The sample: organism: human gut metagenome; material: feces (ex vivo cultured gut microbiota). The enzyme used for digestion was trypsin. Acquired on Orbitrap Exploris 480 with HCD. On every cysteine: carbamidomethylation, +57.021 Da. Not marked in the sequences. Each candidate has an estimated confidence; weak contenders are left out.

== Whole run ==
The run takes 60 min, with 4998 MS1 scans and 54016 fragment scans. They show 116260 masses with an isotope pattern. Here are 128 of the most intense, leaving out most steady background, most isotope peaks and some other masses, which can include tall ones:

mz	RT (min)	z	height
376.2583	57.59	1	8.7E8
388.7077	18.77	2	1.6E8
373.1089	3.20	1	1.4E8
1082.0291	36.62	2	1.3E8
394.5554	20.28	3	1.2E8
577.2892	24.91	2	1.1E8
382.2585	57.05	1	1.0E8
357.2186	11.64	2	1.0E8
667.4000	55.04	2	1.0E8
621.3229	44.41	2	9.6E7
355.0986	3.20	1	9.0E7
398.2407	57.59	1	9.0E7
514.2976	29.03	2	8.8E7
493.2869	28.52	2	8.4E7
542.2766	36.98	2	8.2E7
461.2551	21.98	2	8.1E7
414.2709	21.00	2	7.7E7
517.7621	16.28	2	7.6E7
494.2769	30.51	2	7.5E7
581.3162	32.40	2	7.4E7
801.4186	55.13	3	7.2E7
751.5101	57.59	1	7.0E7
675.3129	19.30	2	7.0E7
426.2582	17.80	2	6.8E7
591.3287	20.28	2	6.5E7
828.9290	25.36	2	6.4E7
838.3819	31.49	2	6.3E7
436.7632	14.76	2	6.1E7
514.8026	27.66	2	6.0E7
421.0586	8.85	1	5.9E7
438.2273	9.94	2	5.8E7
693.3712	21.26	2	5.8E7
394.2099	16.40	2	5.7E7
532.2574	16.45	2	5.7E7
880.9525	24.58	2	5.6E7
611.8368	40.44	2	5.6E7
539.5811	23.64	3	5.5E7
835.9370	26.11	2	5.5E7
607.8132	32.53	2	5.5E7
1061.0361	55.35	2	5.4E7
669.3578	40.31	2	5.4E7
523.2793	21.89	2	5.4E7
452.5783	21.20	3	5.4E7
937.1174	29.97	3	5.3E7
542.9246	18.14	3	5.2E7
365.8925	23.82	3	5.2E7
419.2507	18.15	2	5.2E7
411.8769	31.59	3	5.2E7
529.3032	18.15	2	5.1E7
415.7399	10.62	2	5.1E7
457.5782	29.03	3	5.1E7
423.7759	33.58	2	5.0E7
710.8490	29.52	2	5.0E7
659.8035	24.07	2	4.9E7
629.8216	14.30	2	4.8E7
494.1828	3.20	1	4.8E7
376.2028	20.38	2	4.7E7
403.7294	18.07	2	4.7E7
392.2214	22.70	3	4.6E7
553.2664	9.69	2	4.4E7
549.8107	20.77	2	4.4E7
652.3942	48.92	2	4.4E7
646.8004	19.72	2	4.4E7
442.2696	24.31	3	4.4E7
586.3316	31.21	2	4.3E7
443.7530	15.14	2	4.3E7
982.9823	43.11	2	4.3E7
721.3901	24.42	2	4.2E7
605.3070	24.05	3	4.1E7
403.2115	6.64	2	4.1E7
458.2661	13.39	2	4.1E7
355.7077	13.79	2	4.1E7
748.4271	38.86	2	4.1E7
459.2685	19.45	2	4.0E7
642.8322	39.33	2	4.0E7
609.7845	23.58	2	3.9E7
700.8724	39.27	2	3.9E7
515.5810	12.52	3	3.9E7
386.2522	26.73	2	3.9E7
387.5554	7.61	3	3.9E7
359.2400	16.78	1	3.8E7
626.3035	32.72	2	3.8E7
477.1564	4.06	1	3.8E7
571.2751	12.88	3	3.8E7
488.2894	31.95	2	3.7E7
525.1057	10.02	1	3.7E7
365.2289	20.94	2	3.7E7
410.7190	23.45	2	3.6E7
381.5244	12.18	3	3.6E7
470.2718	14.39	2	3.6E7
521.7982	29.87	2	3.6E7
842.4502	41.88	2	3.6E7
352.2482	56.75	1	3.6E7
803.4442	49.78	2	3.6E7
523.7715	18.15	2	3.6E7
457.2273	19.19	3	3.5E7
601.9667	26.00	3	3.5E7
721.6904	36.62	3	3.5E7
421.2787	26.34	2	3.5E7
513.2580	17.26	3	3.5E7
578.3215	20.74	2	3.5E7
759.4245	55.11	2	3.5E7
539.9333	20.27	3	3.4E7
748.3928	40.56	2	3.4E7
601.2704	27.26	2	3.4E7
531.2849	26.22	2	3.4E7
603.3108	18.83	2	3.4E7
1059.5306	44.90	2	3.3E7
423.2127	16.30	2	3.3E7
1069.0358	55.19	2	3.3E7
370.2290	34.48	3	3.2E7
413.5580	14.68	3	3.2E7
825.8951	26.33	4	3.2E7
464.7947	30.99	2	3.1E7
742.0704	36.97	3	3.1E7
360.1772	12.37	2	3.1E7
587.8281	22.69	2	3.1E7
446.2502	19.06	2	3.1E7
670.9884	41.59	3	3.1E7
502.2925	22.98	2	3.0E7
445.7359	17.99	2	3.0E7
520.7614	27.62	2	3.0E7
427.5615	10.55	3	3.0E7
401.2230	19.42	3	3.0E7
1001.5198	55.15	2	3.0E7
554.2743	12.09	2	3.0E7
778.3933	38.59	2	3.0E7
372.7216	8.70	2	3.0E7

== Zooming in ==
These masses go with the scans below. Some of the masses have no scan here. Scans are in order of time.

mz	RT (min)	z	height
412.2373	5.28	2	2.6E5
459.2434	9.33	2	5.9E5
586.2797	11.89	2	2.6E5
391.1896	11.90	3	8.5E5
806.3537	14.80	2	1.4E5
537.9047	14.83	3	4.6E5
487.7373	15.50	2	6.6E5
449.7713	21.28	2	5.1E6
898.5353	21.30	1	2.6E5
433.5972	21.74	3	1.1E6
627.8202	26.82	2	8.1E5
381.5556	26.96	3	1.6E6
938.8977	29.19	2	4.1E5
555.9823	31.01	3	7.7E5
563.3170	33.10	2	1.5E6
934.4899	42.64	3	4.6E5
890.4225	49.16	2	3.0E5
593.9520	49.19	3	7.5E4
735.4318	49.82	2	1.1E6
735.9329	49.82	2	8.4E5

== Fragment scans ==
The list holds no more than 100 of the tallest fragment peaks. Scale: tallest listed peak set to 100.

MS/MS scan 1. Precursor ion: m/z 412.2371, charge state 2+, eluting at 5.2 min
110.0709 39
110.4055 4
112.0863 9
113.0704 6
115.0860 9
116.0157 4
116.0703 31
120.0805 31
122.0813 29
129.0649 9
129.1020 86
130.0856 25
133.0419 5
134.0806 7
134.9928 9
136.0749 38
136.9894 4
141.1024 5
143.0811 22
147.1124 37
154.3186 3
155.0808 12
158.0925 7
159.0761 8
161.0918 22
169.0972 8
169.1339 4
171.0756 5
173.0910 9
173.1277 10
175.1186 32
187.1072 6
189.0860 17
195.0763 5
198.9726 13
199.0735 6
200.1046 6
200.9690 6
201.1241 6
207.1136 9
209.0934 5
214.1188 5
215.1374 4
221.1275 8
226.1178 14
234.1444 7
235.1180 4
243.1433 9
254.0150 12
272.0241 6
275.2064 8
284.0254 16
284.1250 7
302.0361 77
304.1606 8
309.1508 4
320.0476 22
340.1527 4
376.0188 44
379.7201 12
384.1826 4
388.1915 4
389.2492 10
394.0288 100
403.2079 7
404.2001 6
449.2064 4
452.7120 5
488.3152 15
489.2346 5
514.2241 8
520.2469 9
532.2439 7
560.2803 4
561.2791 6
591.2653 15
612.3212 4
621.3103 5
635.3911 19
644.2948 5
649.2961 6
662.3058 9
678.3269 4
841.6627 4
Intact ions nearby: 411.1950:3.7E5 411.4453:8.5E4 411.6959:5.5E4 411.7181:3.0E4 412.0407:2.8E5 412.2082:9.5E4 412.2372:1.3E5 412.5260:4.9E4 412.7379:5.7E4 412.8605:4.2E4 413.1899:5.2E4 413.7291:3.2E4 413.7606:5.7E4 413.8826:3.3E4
Assigned peaks:
147.1124 y1 +K
275.2064 y2 +K
389.2492 y3 +N
488.3152 y4 +V
635.3911 y5 +F
189.0860 b2 +ST
129.1020 y1-H2O
130.0856 y1-NH3
171.0756 b2-H2O
161.0918 a2
120.0805 immonium F
Assignment: STFVNKK
Reliability: moderate

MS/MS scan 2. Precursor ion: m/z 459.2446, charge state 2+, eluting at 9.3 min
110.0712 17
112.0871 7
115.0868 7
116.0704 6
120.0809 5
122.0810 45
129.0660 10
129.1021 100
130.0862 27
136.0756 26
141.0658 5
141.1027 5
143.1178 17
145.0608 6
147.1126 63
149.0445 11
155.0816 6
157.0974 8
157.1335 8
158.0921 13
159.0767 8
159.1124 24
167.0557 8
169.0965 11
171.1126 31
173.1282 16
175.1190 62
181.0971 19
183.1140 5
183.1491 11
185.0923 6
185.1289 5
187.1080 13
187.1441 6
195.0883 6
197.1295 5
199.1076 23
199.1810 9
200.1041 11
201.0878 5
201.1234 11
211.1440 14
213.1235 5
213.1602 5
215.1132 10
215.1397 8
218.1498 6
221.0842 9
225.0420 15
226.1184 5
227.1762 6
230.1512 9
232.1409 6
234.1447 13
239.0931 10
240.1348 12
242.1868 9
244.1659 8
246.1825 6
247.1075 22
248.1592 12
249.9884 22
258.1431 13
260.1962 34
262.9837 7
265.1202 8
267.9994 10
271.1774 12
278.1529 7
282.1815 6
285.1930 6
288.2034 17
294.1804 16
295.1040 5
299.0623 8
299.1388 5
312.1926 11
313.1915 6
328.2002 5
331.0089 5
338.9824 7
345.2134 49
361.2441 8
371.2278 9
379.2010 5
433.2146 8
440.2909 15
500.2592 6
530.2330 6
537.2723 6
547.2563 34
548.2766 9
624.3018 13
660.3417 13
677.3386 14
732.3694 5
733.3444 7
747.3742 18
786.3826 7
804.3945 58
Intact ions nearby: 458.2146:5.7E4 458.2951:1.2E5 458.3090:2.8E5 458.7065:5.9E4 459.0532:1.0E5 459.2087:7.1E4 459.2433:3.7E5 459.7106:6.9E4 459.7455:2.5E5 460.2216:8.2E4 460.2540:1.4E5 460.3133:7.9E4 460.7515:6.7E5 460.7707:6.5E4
Assigned peaks:
175.1190 y1 +R
232.1409 y2 +G
433.2146 y4 +NS
547.2563 y5 +N
660.3417 y6 +I
747.3742 y7 +S
804.3945 y8 +G
171.1126 b2 +IG
258.1431 b3 +S
371.2278 b4 +I
158.0921 y1-NH3
215.1132 y2-NH3
530.2330 y5-NH3
786.3826 y8-H2O
240.1348 b3-H2O
143.1178 a2
230.1512 a3
112.0871 immonium R-NH3
Assignment: IGSINNSGR
Reliability: very high

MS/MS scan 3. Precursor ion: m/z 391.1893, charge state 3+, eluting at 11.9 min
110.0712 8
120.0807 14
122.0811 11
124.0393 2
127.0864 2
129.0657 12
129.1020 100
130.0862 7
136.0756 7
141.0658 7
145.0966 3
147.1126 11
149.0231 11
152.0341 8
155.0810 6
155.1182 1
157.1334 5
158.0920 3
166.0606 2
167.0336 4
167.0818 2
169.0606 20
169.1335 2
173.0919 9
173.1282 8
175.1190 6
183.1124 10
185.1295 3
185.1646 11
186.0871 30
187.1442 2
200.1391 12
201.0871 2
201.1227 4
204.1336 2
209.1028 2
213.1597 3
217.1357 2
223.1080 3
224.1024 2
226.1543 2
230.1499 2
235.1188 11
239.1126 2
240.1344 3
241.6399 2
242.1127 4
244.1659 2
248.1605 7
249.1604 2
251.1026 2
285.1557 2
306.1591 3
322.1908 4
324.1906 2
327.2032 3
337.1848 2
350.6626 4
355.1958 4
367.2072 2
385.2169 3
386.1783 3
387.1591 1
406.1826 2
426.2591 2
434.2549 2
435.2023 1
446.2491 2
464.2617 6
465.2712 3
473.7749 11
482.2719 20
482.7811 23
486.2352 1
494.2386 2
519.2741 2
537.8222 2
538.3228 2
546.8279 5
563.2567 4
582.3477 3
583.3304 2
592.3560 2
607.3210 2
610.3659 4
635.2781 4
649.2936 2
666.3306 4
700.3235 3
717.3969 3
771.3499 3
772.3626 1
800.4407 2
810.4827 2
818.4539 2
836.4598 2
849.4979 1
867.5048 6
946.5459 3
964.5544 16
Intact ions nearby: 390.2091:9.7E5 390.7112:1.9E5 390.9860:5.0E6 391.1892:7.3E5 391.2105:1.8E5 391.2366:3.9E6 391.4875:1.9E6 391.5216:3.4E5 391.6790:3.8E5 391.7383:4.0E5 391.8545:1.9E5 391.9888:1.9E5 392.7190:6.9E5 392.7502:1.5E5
Assigned peaks:
175.1190 y1 +R
306.1591 y2 +M
435.2023 y3 +E
563.2567 y4 +Q
700.3235 y5 +H
350.6626 y5^2+
771.3499 y6 +A
386.1783 y6^2+
486.2352 y8^2+ +SL
201.0871 b2 +AE
158.0920 y1-NH3
209.1028 y3-H2O^2+
173.0919 a2
110.0712 immonium H
Assignment: AESLAHQEMR
Reliability: high

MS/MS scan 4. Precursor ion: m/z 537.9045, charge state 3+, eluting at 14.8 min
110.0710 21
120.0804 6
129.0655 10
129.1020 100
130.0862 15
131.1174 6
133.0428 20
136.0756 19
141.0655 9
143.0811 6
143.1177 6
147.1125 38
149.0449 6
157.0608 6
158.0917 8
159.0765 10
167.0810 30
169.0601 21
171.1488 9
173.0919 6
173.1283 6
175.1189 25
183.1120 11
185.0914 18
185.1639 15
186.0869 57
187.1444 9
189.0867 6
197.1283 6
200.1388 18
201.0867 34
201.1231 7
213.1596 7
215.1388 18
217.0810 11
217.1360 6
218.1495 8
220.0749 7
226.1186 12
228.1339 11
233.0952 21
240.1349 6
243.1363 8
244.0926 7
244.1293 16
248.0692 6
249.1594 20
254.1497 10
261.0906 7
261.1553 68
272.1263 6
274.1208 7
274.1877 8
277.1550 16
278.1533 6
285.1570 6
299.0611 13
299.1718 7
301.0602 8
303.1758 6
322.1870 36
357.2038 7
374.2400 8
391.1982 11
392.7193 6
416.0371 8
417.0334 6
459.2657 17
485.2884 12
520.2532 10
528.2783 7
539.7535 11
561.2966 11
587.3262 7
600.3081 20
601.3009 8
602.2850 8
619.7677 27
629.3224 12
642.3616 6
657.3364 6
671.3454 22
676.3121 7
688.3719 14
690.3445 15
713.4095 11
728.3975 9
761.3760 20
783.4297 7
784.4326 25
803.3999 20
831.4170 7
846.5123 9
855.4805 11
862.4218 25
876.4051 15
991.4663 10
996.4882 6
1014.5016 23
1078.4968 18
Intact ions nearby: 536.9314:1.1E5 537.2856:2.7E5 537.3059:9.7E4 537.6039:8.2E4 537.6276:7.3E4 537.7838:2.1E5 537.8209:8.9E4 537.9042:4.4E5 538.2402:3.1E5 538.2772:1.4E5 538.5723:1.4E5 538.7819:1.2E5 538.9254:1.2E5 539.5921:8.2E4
Assigned peaks:
147.1125 y1 +K
561.2966 y4 +ERE
690.3445 y5 +E
761.3760 y6 +A
862.4218 y7 +T
991.4663 y8 +E
1078.4968 y9 +S
539.7535 y9^2+
619.7677 y10^2+ +C
676.3121 y11^2+ +I
261.0906 b2 +EM
129.1020 y1-H2O
130.0862 y1-NH3
233.0952 a2
133.0428 immonium C(cam)
Assignment: EMICSETAEEREK
Reliability: very high

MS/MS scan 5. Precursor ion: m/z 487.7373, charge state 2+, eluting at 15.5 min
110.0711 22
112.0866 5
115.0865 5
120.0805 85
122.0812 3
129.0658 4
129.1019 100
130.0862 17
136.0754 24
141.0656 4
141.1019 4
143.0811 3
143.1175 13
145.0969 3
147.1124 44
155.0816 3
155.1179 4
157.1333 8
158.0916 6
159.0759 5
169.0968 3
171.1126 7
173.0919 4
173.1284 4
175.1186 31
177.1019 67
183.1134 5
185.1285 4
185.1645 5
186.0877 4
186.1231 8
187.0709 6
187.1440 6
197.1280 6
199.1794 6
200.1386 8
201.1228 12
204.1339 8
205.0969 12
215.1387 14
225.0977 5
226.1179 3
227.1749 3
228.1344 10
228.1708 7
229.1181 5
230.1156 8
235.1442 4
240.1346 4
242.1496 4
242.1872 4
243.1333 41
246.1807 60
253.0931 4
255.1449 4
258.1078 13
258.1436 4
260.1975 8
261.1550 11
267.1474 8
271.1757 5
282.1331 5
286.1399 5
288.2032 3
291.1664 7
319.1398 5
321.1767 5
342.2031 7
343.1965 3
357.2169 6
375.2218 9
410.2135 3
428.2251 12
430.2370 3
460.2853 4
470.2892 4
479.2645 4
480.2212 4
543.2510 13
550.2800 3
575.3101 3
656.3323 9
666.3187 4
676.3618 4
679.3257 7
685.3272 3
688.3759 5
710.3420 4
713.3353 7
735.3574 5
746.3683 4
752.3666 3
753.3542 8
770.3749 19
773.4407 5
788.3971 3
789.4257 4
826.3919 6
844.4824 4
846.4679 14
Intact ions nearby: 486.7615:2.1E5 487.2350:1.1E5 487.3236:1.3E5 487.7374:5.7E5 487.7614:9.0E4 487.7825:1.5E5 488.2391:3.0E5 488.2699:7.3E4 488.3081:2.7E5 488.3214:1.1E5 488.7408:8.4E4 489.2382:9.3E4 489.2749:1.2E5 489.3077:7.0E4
Assigned peaks:
147.1124 y1 +K
204.1339 y2 +G
291.1664 y3 +S
428.2251 y4 +H
543.2510 y5 +D
656.3323 y6 +L
770.3749 y7 +N
205.0969 b2 +GF
319.1398 b3 +N
129.1019 y1-H2O
130.0862 y1-NH3
186.1231 y2-H2O
410.2135 y4-H2O
752.3666 y7-H2O
753.3542 y7-NH3
177.1019 a2
480.2212 internal NLDH
110.0711 immonium H
120.0805 immonium F
Assignment: GFNLDHSGK
Reliability: low
Close rivals: GFNIDHSGK (low)
The sequence fits with Ile and with Leu.

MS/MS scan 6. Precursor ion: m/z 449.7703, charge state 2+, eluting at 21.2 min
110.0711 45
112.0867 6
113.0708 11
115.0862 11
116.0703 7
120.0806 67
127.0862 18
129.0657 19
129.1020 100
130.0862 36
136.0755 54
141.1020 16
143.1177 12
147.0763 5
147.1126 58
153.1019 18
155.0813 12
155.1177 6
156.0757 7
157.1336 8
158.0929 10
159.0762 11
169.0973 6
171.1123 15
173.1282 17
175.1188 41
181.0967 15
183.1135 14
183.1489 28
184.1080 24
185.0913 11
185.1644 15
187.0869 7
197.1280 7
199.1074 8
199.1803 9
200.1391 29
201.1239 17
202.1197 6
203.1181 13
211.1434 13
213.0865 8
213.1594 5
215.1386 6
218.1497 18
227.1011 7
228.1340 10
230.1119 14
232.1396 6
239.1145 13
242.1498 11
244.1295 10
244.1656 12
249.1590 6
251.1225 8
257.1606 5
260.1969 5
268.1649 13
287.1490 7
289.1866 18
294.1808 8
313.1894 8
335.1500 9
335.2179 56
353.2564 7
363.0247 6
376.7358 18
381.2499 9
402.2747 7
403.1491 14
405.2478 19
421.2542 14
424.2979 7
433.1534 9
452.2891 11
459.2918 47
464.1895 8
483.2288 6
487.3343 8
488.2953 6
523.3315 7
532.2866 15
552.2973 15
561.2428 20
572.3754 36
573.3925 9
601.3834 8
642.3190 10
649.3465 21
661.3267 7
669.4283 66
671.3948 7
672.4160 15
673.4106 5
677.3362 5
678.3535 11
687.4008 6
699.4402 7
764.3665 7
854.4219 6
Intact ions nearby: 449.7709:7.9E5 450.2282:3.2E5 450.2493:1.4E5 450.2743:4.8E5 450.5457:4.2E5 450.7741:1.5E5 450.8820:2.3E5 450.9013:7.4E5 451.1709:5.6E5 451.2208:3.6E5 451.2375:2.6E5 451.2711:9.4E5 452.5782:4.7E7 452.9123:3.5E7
Assigned peaks:
147.1126 y1 +K
218.1497 y2 +A
289.1866 y3 +A
402.2747 y4 +L
459.2918 y5 +G
572.3754 y6 +L
669.4283 y7 +P
335.2179 y7^2+
129.0657 b2 +AG
230.1119 b3 +T
129.1020 y1-H2O
130.0862 y1-NH3
200.1391 y2-H2O
201.1239 y2-NH3
376.7358 y8-H2O^2+
405.2478 y9-H2O^2+
202.1197 a3
242.1498 internal GLA
268.1649 internal PLG
313.1894 internal GLAA
381.2499 internal PLGL
452.2891 internal PLGLA
Assignment: AGTPLGLAAK
Reliability: very high

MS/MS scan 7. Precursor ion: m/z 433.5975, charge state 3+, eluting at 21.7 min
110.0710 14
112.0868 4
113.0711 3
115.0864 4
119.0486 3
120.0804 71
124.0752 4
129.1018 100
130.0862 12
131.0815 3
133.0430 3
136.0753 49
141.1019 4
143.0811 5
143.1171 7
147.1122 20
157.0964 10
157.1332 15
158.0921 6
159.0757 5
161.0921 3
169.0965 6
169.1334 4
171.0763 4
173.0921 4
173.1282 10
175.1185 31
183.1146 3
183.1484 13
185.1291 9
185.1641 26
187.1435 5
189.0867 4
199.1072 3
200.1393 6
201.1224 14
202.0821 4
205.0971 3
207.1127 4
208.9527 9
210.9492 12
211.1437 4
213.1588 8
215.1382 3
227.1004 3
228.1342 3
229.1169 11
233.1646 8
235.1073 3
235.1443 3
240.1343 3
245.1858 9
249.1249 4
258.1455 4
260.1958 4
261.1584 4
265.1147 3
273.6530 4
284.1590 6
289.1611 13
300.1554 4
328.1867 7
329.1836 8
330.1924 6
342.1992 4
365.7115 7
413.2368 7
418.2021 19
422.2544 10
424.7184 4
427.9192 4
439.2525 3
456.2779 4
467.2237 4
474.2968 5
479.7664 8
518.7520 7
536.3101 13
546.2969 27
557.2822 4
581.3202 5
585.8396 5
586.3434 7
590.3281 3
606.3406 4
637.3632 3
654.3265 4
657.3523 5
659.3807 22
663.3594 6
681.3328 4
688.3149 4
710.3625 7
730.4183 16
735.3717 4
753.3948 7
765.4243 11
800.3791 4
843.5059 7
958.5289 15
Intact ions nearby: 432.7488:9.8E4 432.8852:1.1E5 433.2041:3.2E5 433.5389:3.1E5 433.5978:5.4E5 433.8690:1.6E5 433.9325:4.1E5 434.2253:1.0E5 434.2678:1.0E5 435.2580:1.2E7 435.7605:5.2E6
Assigned peaks:
175.1185 y1 +R
289.1611 y2 +N
418.2021 y3 +E
546.2969 y4 +K
273.6530 y4^2+
659.3807 y5 +L
330.1924 y5^2+
730.4183 y6 +A
365.7115 y6^2+
843.5059 y7 +L
422.2544 y7^2+
958.5289 y8 +D
479.7664 y8^2+
536.3101 y9^2+ +I
585.8396 y10^2+ +V
456.2779 b4
158.0921 y1-NH3
211.1437 b2-NH3
439.2525 b4-NH3
427.9192 parent-NH3^3+
300.1554 internal DLA
328.1867 internal VID
342.1992 internal IDL
413.2368 internal IDLA
112.0868 immonium R-NH3
586.3434 y10^2+ iso1
Assignment: KVIDLALKENR
Reliability: very high

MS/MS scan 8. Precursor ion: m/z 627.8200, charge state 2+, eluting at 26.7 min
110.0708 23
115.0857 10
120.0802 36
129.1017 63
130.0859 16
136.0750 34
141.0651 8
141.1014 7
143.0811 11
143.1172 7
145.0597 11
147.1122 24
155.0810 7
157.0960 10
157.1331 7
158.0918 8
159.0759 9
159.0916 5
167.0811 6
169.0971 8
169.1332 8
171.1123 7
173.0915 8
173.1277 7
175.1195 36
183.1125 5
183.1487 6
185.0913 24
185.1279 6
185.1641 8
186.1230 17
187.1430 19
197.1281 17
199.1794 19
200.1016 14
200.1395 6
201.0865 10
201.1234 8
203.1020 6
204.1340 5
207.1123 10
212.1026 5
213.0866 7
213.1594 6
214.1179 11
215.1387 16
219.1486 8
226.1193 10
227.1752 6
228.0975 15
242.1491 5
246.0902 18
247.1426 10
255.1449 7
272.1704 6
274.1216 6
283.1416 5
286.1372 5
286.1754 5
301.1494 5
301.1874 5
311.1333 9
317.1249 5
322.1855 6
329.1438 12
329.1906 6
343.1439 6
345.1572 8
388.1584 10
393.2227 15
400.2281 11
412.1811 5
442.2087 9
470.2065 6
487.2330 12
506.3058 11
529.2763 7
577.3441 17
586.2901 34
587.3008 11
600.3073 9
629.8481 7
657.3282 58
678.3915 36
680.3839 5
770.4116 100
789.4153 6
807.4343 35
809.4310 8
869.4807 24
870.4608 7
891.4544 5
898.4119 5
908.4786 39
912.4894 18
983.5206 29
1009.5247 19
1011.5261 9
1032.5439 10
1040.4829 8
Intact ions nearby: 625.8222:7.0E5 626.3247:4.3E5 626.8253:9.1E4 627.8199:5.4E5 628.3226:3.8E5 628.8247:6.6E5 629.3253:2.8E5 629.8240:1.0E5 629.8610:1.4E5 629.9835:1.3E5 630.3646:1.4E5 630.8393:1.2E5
Assigned peaks:
175.1195 y1 +R
322.1855 y2 +F
393.2227 y3 +A
506.3058 y4 +L
577.3441 y5 +A
678.3915 y6 +T
807.4343 y7 +E
908.4786 y8 +T
1009.5247 y9 +T
145.0597 b2 +SG
158.0918 y1-NH3
789.4153 y7-H2O
891.4544 y8-NH3
228.0975 b3-H2O
329.1438 b4-H2O
286.1754 internal TAL
120.0802 immonium F
Assignment: SGTTTETALAFR
Reliability: very high

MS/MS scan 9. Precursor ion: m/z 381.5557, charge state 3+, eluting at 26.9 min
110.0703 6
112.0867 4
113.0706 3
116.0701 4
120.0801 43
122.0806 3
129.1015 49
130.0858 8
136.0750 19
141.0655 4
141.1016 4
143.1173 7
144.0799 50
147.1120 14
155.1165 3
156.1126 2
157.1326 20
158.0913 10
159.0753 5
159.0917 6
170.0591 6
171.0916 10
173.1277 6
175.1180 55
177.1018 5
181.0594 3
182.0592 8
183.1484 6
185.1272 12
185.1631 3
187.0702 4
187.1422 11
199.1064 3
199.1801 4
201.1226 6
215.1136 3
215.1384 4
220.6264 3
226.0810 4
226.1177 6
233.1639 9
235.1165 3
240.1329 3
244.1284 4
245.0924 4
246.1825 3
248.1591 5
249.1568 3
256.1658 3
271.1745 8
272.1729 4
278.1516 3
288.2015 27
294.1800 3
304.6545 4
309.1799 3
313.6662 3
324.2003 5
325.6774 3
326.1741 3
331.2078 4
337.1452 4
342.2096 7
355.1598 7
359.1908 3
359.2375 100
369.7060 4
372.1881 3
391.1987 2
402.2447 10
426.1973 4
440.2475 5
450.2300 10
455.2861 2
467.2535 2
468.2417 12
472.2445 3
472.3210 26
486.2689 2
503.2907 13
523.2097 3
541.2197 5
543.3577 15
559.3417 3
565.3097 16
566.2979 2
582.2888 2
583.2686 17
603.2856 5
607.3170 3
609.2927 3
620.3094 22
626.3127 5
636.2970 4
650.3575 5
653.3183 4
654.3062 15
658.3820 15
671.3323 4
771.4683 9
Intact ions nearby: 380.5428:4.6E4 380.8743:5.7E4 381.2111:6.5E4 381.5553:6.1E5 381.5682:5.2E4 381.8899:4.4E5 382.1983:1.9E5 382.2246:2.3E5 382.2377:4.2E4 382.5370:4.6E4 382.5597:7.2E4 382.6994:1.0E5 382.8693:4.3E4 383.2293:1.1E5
Assigned peaks:
175.1180 y1 +R
288.2015 y2 +L
359.2375 y3 +A
472.3210 y4 +L
543.3577 y5 +A
658.3820 y6 +D
771.4683 y7 +L
372.1881 b3 +QDK
671.3323 b6 +LDA
158.0913 y1-NH3
271.1745 y2-NH3
342.2096 y3-NH3
226.0810 b2-H2O
355.1598 b3-NH3
467.2535 b4-H2O
468.2417 b4-NH3
582.2888 b5-H2O
583.2686 b5-NH3
653.3183 b6-H2O
654.3062 b6-NH3
256.1658 internal ALA
112.0867 immonium R-NH3
Assignment: QDKLDALALR
Reliability: very high

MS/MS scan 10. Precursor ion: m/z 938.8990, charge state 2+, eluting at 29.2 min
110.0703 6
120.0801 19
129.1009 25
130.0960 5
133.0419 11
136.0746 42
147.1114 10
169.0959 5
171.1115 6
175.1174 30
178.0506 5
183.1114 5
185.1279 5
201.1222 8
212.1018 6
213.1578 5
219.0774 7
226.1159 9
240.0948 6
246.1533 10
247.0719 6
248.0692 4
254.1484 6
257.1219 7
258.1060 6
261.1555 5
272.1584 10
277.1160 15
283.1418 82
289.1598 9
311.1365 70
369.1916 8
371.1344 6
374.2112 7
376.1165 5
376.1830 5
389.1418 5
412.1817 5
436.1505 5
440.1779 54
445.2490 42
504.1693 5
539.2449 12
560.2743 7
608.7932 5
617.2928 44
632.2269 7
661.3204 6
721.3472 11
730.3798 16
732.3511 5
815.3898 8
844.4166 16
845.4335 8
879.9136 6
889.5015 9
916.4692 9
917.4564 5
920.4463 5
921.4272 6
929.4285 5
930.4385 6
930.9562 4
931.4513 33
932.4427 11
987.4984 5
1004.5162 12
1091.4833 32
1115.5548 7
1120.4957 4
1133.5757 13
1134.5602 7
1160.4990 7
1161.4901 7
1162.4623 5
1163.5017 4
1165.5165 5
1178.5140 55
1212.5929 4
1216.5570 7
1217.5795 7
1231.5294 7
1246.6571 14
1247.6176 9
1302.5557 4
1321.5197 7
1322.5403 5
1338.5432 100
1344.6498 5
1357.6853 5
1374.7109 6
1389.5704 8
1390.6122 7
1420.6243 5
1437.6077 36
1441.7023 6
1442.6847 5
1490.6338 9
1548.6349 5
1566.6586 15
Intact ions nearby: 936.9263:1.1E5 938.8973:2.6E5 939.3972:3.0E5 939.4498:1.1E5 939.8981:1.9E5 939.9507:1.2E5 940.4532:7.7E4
Assigned peaks:
175.1174 y1 +R
246.1533 y2 +A
374.2112 y3 +Q
445.2490 y4 +A
560.2743 y5 +D
617.2928 y6 +G
730.3798 y7 +L
844.4166 y8 +N
931.4513 y9 +S
1091.4833 y10 +C
1178.5140 y11 +S
1338.5432 y12 +C
1437.6077 y13 +V
1566.6586 y14 +E
311.1365 b2 +YF
440.1779 b3 +E
539.2449 b4 +V
1160.4990 y11-H2O
1161.4901 y11-NH3
1321.5197 y12-NH3
1548.6349 y14-H2O
283.1418 a2
412.1817 a3
171.1115 internal LG
248.0692 internal CS
277.1160 internal FE
376.1830 internal FEV
120.0801 immonium F
133.0419 immonium C(cam)
136.0746 immonium Y
Assignment: YFEVCSCSNLGDAQAR
Reliability: very high

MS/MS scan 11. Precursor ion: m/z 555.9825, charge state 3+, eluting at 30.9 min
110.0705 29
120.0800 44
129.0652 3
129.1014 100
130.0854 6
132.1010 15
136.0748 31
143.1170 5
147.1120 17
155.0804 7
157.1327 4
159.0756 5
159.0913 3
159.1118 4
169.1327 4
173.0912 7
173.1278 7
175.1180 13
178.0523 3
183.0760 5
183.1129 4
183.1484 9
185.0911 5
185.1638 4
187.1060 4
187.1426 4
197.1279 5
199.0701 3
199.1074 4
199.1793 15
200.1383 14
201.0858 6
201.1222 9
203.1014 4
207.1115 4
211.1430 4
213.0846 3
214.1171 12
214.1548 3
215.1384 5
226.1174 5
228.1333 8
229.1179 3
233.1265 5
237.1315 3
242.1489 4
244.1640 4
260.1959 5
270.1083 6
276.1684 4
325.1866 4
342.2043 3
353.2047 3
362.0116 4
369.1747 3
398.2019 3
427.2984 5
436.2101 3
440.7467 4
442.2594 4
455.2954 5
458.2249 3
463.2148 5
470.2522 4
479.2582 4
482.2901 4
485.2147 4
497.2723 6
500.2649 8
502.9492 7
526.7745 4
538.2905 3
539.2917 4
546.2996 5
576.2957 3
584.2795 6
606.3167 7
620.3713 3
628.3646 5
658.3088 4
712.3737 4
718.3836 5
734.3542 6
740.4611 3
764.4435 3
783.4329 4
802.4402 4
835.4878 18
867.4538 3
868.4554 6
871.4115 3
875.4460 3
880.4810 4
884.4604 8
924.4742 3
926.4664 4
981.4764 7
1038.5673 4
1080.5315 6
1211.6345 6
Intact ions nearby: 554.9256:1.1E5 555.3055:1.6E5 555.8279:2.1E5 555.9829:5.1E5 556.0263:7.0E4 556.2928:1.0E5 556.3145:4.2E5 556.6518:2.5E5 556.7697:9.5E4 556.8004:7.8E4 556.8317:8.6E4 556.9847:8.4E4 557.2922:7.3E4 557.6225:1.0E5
Assigned peaks:
132.1010 y1 +I
500.2649 y5
628.3646 y6 +K
1211.6345 y11
606.3167 y11^2+
455.2954 b4
802.4402 b7 +PSY
470.2522 b8^2+ +H
1038.5673 b9 +V
718.3836 b13^2+
211.1430 b2-NH3
325.1866 b3-NH3
427.2984 a4
110.0705 immonium H
136.0748 immonium Y
Assignment: KVNIPSYHVKPGDVI
Reliability: high

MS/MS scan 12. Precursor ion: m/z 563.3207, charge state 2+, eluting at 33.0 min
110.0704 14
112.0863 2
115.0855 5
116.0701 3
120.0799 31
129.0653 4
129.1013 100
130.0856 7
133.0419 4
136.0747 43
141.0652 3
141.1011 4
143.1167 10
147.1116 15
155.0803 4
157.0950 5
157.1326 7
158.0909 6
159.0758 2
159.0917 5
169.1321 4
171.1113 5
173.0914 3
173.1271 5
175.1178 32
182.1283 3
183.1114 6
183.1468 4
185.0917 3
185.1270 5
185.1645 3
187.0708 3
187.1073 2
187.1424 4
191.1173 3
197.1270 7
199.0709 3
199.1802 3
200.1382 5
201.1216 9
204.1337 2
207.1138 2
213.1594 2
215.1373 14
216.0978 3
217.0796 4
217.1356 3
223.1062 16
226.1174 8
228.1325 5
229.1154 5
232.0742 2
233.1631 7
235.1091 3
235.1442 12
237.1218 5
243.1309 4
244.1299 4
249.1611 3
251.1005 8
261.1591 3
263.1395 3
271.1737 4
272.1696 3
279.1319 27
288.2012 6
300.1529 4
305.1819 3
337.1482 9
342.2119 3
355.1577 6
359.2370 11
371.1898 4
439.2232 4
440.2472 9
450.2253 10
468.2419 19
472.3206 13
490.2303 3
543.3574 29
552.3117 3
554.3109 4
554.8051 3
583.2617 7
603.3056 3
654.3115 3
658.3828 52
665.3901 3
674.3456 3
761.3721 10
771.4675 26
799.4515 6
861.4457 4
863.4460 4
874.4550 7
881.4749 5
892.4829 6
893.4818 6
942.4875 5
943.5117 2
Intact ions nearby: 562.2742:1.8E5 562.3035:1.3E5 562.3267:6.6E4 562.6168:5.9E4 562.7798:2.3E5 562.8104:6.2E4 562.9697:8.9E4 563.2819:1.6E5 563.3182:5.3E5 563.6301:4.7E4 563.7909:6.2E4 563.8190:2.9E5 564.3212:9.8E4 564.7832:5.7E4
Relative to scan 9, the neutral mass is about 17.02 Da lighter. Recurring here: scan 9's y1, y2, y3, y4, y5, y6 and y7.
Assigned peaks:
175.1178 y1 +R
288.2012 y2 +L
359.2370 y3 +A
472.3206 y4 +L
543.3574 y5 +A
658.3828 y6 +D
771.4675 y7 +L
355.1577 b3 +[-17.0265]-QDK
468.2419 b4 +L
158.0909 y1-NH3
271.1737 y2-NH3
342.2119 y3-NH3
337.1482 b3-H2O
199.0709 a2
440.2472 a4
554.3109 parent-H2O^2+
554.8051 parent-NH3^2+
300.1529 internal LDA
371.1898 internal DALA
112.0863 immonium R-NH3
Assignment: [-17.0265]-QDKLDALALR
Reliability: high

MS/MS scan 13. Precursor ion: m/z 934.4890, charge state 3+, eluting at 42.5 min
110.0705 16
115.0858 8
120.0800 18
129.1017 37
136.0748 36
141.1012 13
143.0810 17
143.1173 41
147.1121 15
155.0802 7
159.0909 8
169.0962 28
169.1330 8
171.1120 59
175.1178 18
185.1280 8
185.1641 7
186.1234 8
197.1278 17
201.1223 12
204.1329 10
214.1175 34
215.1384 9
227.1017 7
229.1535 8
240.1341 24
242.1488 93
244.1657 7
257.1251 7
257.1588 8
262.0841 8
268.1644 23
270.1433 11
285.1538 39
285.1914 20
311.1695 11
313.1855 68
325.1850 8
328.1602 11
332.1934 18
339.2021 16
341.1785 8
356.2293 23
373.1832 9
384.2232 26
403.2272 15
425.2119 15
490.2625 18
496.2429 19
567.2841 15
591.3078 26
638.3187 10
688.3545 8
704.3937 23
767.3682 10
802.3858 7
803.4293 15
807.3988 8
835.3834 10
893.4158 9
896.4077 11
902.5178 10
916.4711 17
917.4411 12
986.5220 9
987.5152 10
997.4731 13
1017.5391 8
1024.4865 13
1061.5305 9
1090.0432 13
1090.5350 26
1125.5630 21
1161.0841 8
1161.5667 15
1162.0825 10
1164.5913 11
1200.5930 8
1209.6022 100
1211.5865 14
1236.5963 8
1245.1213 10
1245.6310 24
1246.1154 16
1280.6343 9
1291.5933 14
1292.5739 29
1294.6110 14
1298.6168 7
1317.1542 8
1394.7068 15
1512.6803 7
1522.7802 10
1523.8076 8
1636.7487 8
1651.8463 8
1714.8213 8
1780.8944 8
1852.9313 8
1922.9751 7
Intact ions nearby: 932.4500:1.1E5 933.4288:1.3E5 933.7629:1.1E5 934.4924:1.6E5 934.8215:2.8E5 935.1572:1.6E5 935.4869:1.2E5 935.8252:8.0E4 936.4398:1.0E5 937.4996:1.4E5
Assigned peaks:
147.1121 y1 +K
204.1329 y2 +G
332.1934 y4 +GA
403.2272 y5 +A
490.2625 y6 +S
591.3078 y7 +T
704.3937 y8 +L
902.5178 y10 +VV
1017.5391 y11 +D
1394.7068 y14 +TEF
1651.8463 y16 +EK
1780.8944 y17 +E
1922.9751 y19 +AA
1061.5305 y22^2+ +GAA
1090.0432 y23^2+ +G
1125.5630 y24^2+ +A
1161.0841 y25^2+ +A
1209.6022 y26^2+ +P
1245.1213 y27^2+ +A
1280.6343 y28^2+ +A
171.1120 b2 +AV
242.1488 b3 +A
313.1855 b4 +A
384.2232 b5 +A
129.1017 y1-H2O
186.1234 y2-H2O
257.1588 y3-H2O
1200.5930 y26-H2O^2+
1236.5963 y27-NH3^2+
143.1173 a2
285.1914 a4
356.2293 a5
115.0858 internal AA-CO
141.1012 internal AP-CO
143.0810 internal AA
169.0962 internal AP
197.1278 internal LT-H2O
214.1175 internal AAA
215.1384 internal LT
240.1341 internal AAP
257.1251 internal AAGG
285.1538 internal AAAA
311.1695 internal AAAP
425.2119 internal PAAGGA
120.0800 immonium F
1245.6310 y27^2+ iso1
Assignment: AVAAAPAAGGAAAAEEKTEFDVVLTSAGAGK
Reliability: high

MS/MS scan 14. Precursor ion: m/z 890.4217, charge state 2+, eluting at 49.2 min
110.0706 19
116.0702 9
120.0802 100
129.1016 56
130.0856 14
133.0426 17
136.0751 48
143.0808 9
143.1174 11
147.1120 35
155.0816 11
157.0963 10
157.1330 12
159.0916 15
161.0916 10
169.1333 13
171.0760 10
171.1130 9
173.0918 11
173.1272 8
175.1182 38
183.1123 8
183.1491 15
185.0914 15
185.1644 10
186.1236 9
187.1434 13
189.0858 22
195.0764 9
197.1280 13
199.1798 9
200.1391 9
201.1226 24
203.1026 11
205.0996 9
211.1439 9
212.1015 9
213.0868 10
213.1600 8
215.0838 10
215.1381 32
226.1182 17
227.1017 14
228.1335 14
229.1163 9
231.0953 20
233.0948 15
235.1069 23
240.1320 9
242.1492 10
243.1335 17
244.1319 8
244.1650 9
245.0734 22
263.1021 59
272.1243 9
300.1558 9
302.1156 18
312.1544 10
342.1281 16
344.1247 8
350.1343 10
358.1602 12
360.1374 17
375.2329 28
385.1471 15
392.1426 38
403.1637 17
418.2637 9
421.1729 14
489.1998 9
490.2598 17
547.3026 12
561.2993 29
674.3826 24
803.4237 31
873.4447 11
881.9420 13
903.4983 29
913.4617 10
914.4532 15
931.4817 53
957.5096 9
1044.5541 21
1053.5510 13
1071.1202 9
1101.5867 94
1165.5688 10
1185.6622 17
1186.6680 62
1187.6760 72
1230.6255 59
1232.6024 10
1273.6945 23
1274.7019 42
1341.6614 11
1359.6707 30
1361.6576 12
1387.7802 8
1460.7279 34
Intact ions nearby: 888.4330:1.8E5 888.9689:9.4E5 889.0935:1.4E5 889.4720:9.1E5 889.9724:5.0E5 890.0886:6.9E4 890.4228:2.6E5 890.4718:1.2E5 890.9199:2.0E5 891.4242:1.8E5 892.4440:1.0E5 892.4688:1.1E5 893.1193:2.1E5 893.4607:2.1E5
Assigned peaks:
175.1182 y1 +R
375.2329 y3 +SI
490.2598 y4 +D
561.2993 y5 +A
674.3826 y6 +L
803.4237 y7 +E
931.4817 y8 +Q
1044.5541 y9 +L
1101.5867 y10 +G
1230.6255 y11 +E
1359.6707 y12 +E
1460.7279 y13 +T
189.0858 b2 +ST
421.1729 b4 +MT
913.4617 y8-H2O
914.4532 y8-NH3
1341.6614 y12-H2O
171.0760 b2-H2O
302.1156 b3-H2O
403.1637 b4-H2O
161.0916 a2
300.1558 internal EGL
342.1281 internal TEE-H2O
360.1374 internal TEE
Assignment: STMTEEGLQELADSIR
Reliability: very high
Likely also present: FDELSPSVELLETGIK (2+), giving y1 147.1120, b2 263.1021, b3 392.1426, y4 418.2637, y5 547.3026, y11 1185.6622

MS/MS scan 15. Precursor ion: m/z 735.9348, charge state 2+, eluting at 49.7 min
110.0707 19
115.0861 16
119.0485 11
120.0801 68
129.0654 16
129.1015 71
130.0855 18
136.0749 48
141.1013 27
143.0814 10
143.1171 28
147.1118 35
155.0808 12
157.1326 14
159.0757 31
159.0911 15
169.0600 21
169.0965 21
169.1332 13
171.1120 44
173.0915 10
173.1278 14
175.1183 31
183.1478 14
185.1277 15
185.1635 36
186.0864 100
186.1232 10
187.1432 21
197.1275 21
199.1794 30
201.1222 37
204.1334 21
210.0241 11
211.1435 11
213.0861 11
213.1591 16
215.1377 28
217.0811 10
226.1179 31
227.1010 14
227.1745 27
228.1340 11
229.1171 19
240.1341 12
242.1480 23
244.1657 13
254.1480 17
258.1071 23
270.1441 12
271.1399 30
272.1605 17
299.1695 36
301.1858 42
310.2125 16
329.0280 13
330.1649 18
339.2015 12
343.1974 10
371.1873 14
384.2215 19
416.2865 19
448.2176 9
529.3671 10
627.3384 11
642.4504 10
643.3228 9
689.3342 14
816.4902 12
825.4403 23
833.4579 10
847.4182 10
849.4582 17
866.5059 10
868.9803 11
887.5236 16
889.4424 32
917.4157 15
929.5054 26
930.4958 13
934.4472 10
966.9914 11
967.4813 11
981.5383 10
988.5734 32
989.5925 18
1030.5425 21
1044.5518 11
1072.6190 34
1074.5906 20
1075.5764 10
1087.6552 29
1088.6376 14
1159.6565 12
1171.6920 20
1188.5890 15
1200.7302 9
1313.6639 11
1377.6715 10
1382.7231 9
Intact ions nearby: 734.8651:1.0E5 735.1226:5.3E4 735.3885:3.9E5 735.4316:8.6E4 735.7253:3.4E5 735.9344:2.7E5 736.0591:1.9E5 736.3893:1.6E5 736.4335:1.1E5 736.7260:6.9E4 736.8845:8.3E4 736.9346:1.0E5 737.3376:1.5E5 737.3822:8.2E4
Assigned peaks:
147.1118 y1 +K
416.2865 y4 +GLV
529.3671 y5 +I
642.4504 y6 +I
1072.6190 y10
1171.6920 y11 +V
186.0864 b2 +GQ
299.1695 b3 +L
129.1015 y1-H2O
130.0855 y1-NH3
169.0600 b2-NH3
Assignment: GQLVSDDIIIGLVK isolated at M+1
Reliability: very high

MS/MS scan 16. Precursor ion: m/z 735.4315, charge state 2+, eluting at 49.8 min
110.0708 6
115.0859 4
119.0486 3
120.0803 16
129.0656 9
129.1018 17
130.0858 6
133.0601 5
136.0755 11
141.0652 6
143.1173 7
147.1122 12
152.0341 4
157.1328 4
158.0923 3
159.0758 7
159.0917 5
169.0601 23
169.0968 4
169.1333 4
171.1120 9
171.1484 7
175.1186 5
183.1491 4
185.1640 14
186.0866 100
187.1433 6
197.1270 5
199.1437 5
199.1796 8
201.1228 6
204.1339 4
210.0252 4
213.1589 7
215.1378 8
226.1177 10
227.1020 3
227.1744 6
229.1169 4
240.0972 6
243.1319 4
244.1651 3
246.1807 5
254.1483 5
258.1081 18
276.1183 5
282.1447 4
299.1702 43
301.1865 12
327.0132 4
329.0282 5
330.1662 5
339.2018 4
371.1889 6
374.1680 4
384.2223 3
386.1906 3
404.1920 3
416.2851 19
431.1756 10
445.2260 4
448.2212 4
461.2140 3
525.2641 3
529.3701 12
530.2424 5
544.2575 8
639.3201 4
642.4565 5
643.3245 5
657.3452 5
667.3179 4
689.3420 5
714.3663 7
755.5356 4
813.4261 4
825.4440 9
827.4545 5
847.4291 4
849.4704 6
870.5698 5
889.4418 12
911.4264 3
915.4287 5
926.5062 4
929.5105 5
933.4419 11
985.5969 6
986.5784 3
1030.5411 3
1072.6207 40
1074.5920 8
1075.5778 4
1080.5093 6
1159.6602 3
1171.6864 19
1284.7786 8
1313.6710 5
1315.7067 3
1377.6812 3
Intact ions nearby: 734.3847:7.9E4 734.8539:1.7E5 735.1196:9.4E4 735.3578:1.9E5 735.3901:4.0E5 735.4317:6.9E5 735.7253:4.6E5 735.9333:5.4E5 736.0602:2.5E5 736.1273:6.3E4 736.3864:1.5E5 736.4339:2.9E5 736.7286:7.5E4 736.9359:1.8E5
Assigned peaks:
147.1122 y1 +K
246.1807 y2 +V
416.2851 y4 +GL
529.3701 y5 +I
642.4565 y6 +I
755.5356 y7 +I
870.5698 y8 +D
985.5969 y9 +D
1072.6207 y10 +S
1171.6864 y11 +V
1284.7786 y12 +L
186.0866 b2 +GQ
299.1702 b3 +L
129.1018 y1-H2O
130.0858 y1-NH3
169.0601 b2-NH3
282.1447 b3-NH3
158.0923 a2
431.1756 internal SDDI
Assignment: GQLVSDDIIIGLVK
Reliability: very high

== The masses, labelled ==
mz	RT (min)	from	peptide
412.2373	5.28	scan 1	STFVNKK (uncertain)
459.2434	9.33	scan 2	IGSINNSGR
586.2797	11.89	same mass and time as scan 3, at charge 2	AESLAHQEMR
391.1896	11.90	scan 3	AESLAHQEMR
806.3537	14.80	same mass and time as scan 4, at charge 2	EMICSETAEEREK
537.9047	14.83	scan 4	EMICSETAEEREK
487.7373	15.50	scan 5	GFNLDHSGK (I or L uncertain)
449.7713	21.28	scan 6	AGTPLGLAAK
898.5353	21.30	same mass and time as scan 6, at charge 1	AGTPLGLAAK
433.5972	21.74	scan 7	KVIDLALKENR
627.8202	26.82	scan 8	SGTTTETALAFR
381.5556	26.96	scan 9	QDKLDALALR
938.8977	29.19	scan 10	YFEVCSCSNLGDAQAR
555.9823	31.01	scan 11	KVNIPSYHVKPGDVI
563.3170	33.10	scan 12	[-17.0265]-QDKLDALALR
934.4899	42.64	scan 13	AVAAAPAAGGAAAAEEKTEFDVVLTSAGAGK
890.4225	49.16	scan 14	STMTEEGLQELADSIR
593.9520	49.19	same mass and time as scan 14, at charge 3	STMTEEGLQELADSIR
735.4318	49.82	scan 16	GQLVSDDIIIGLVK
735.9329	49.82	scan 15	GQLVSDDIIIGLVK isolated at M+1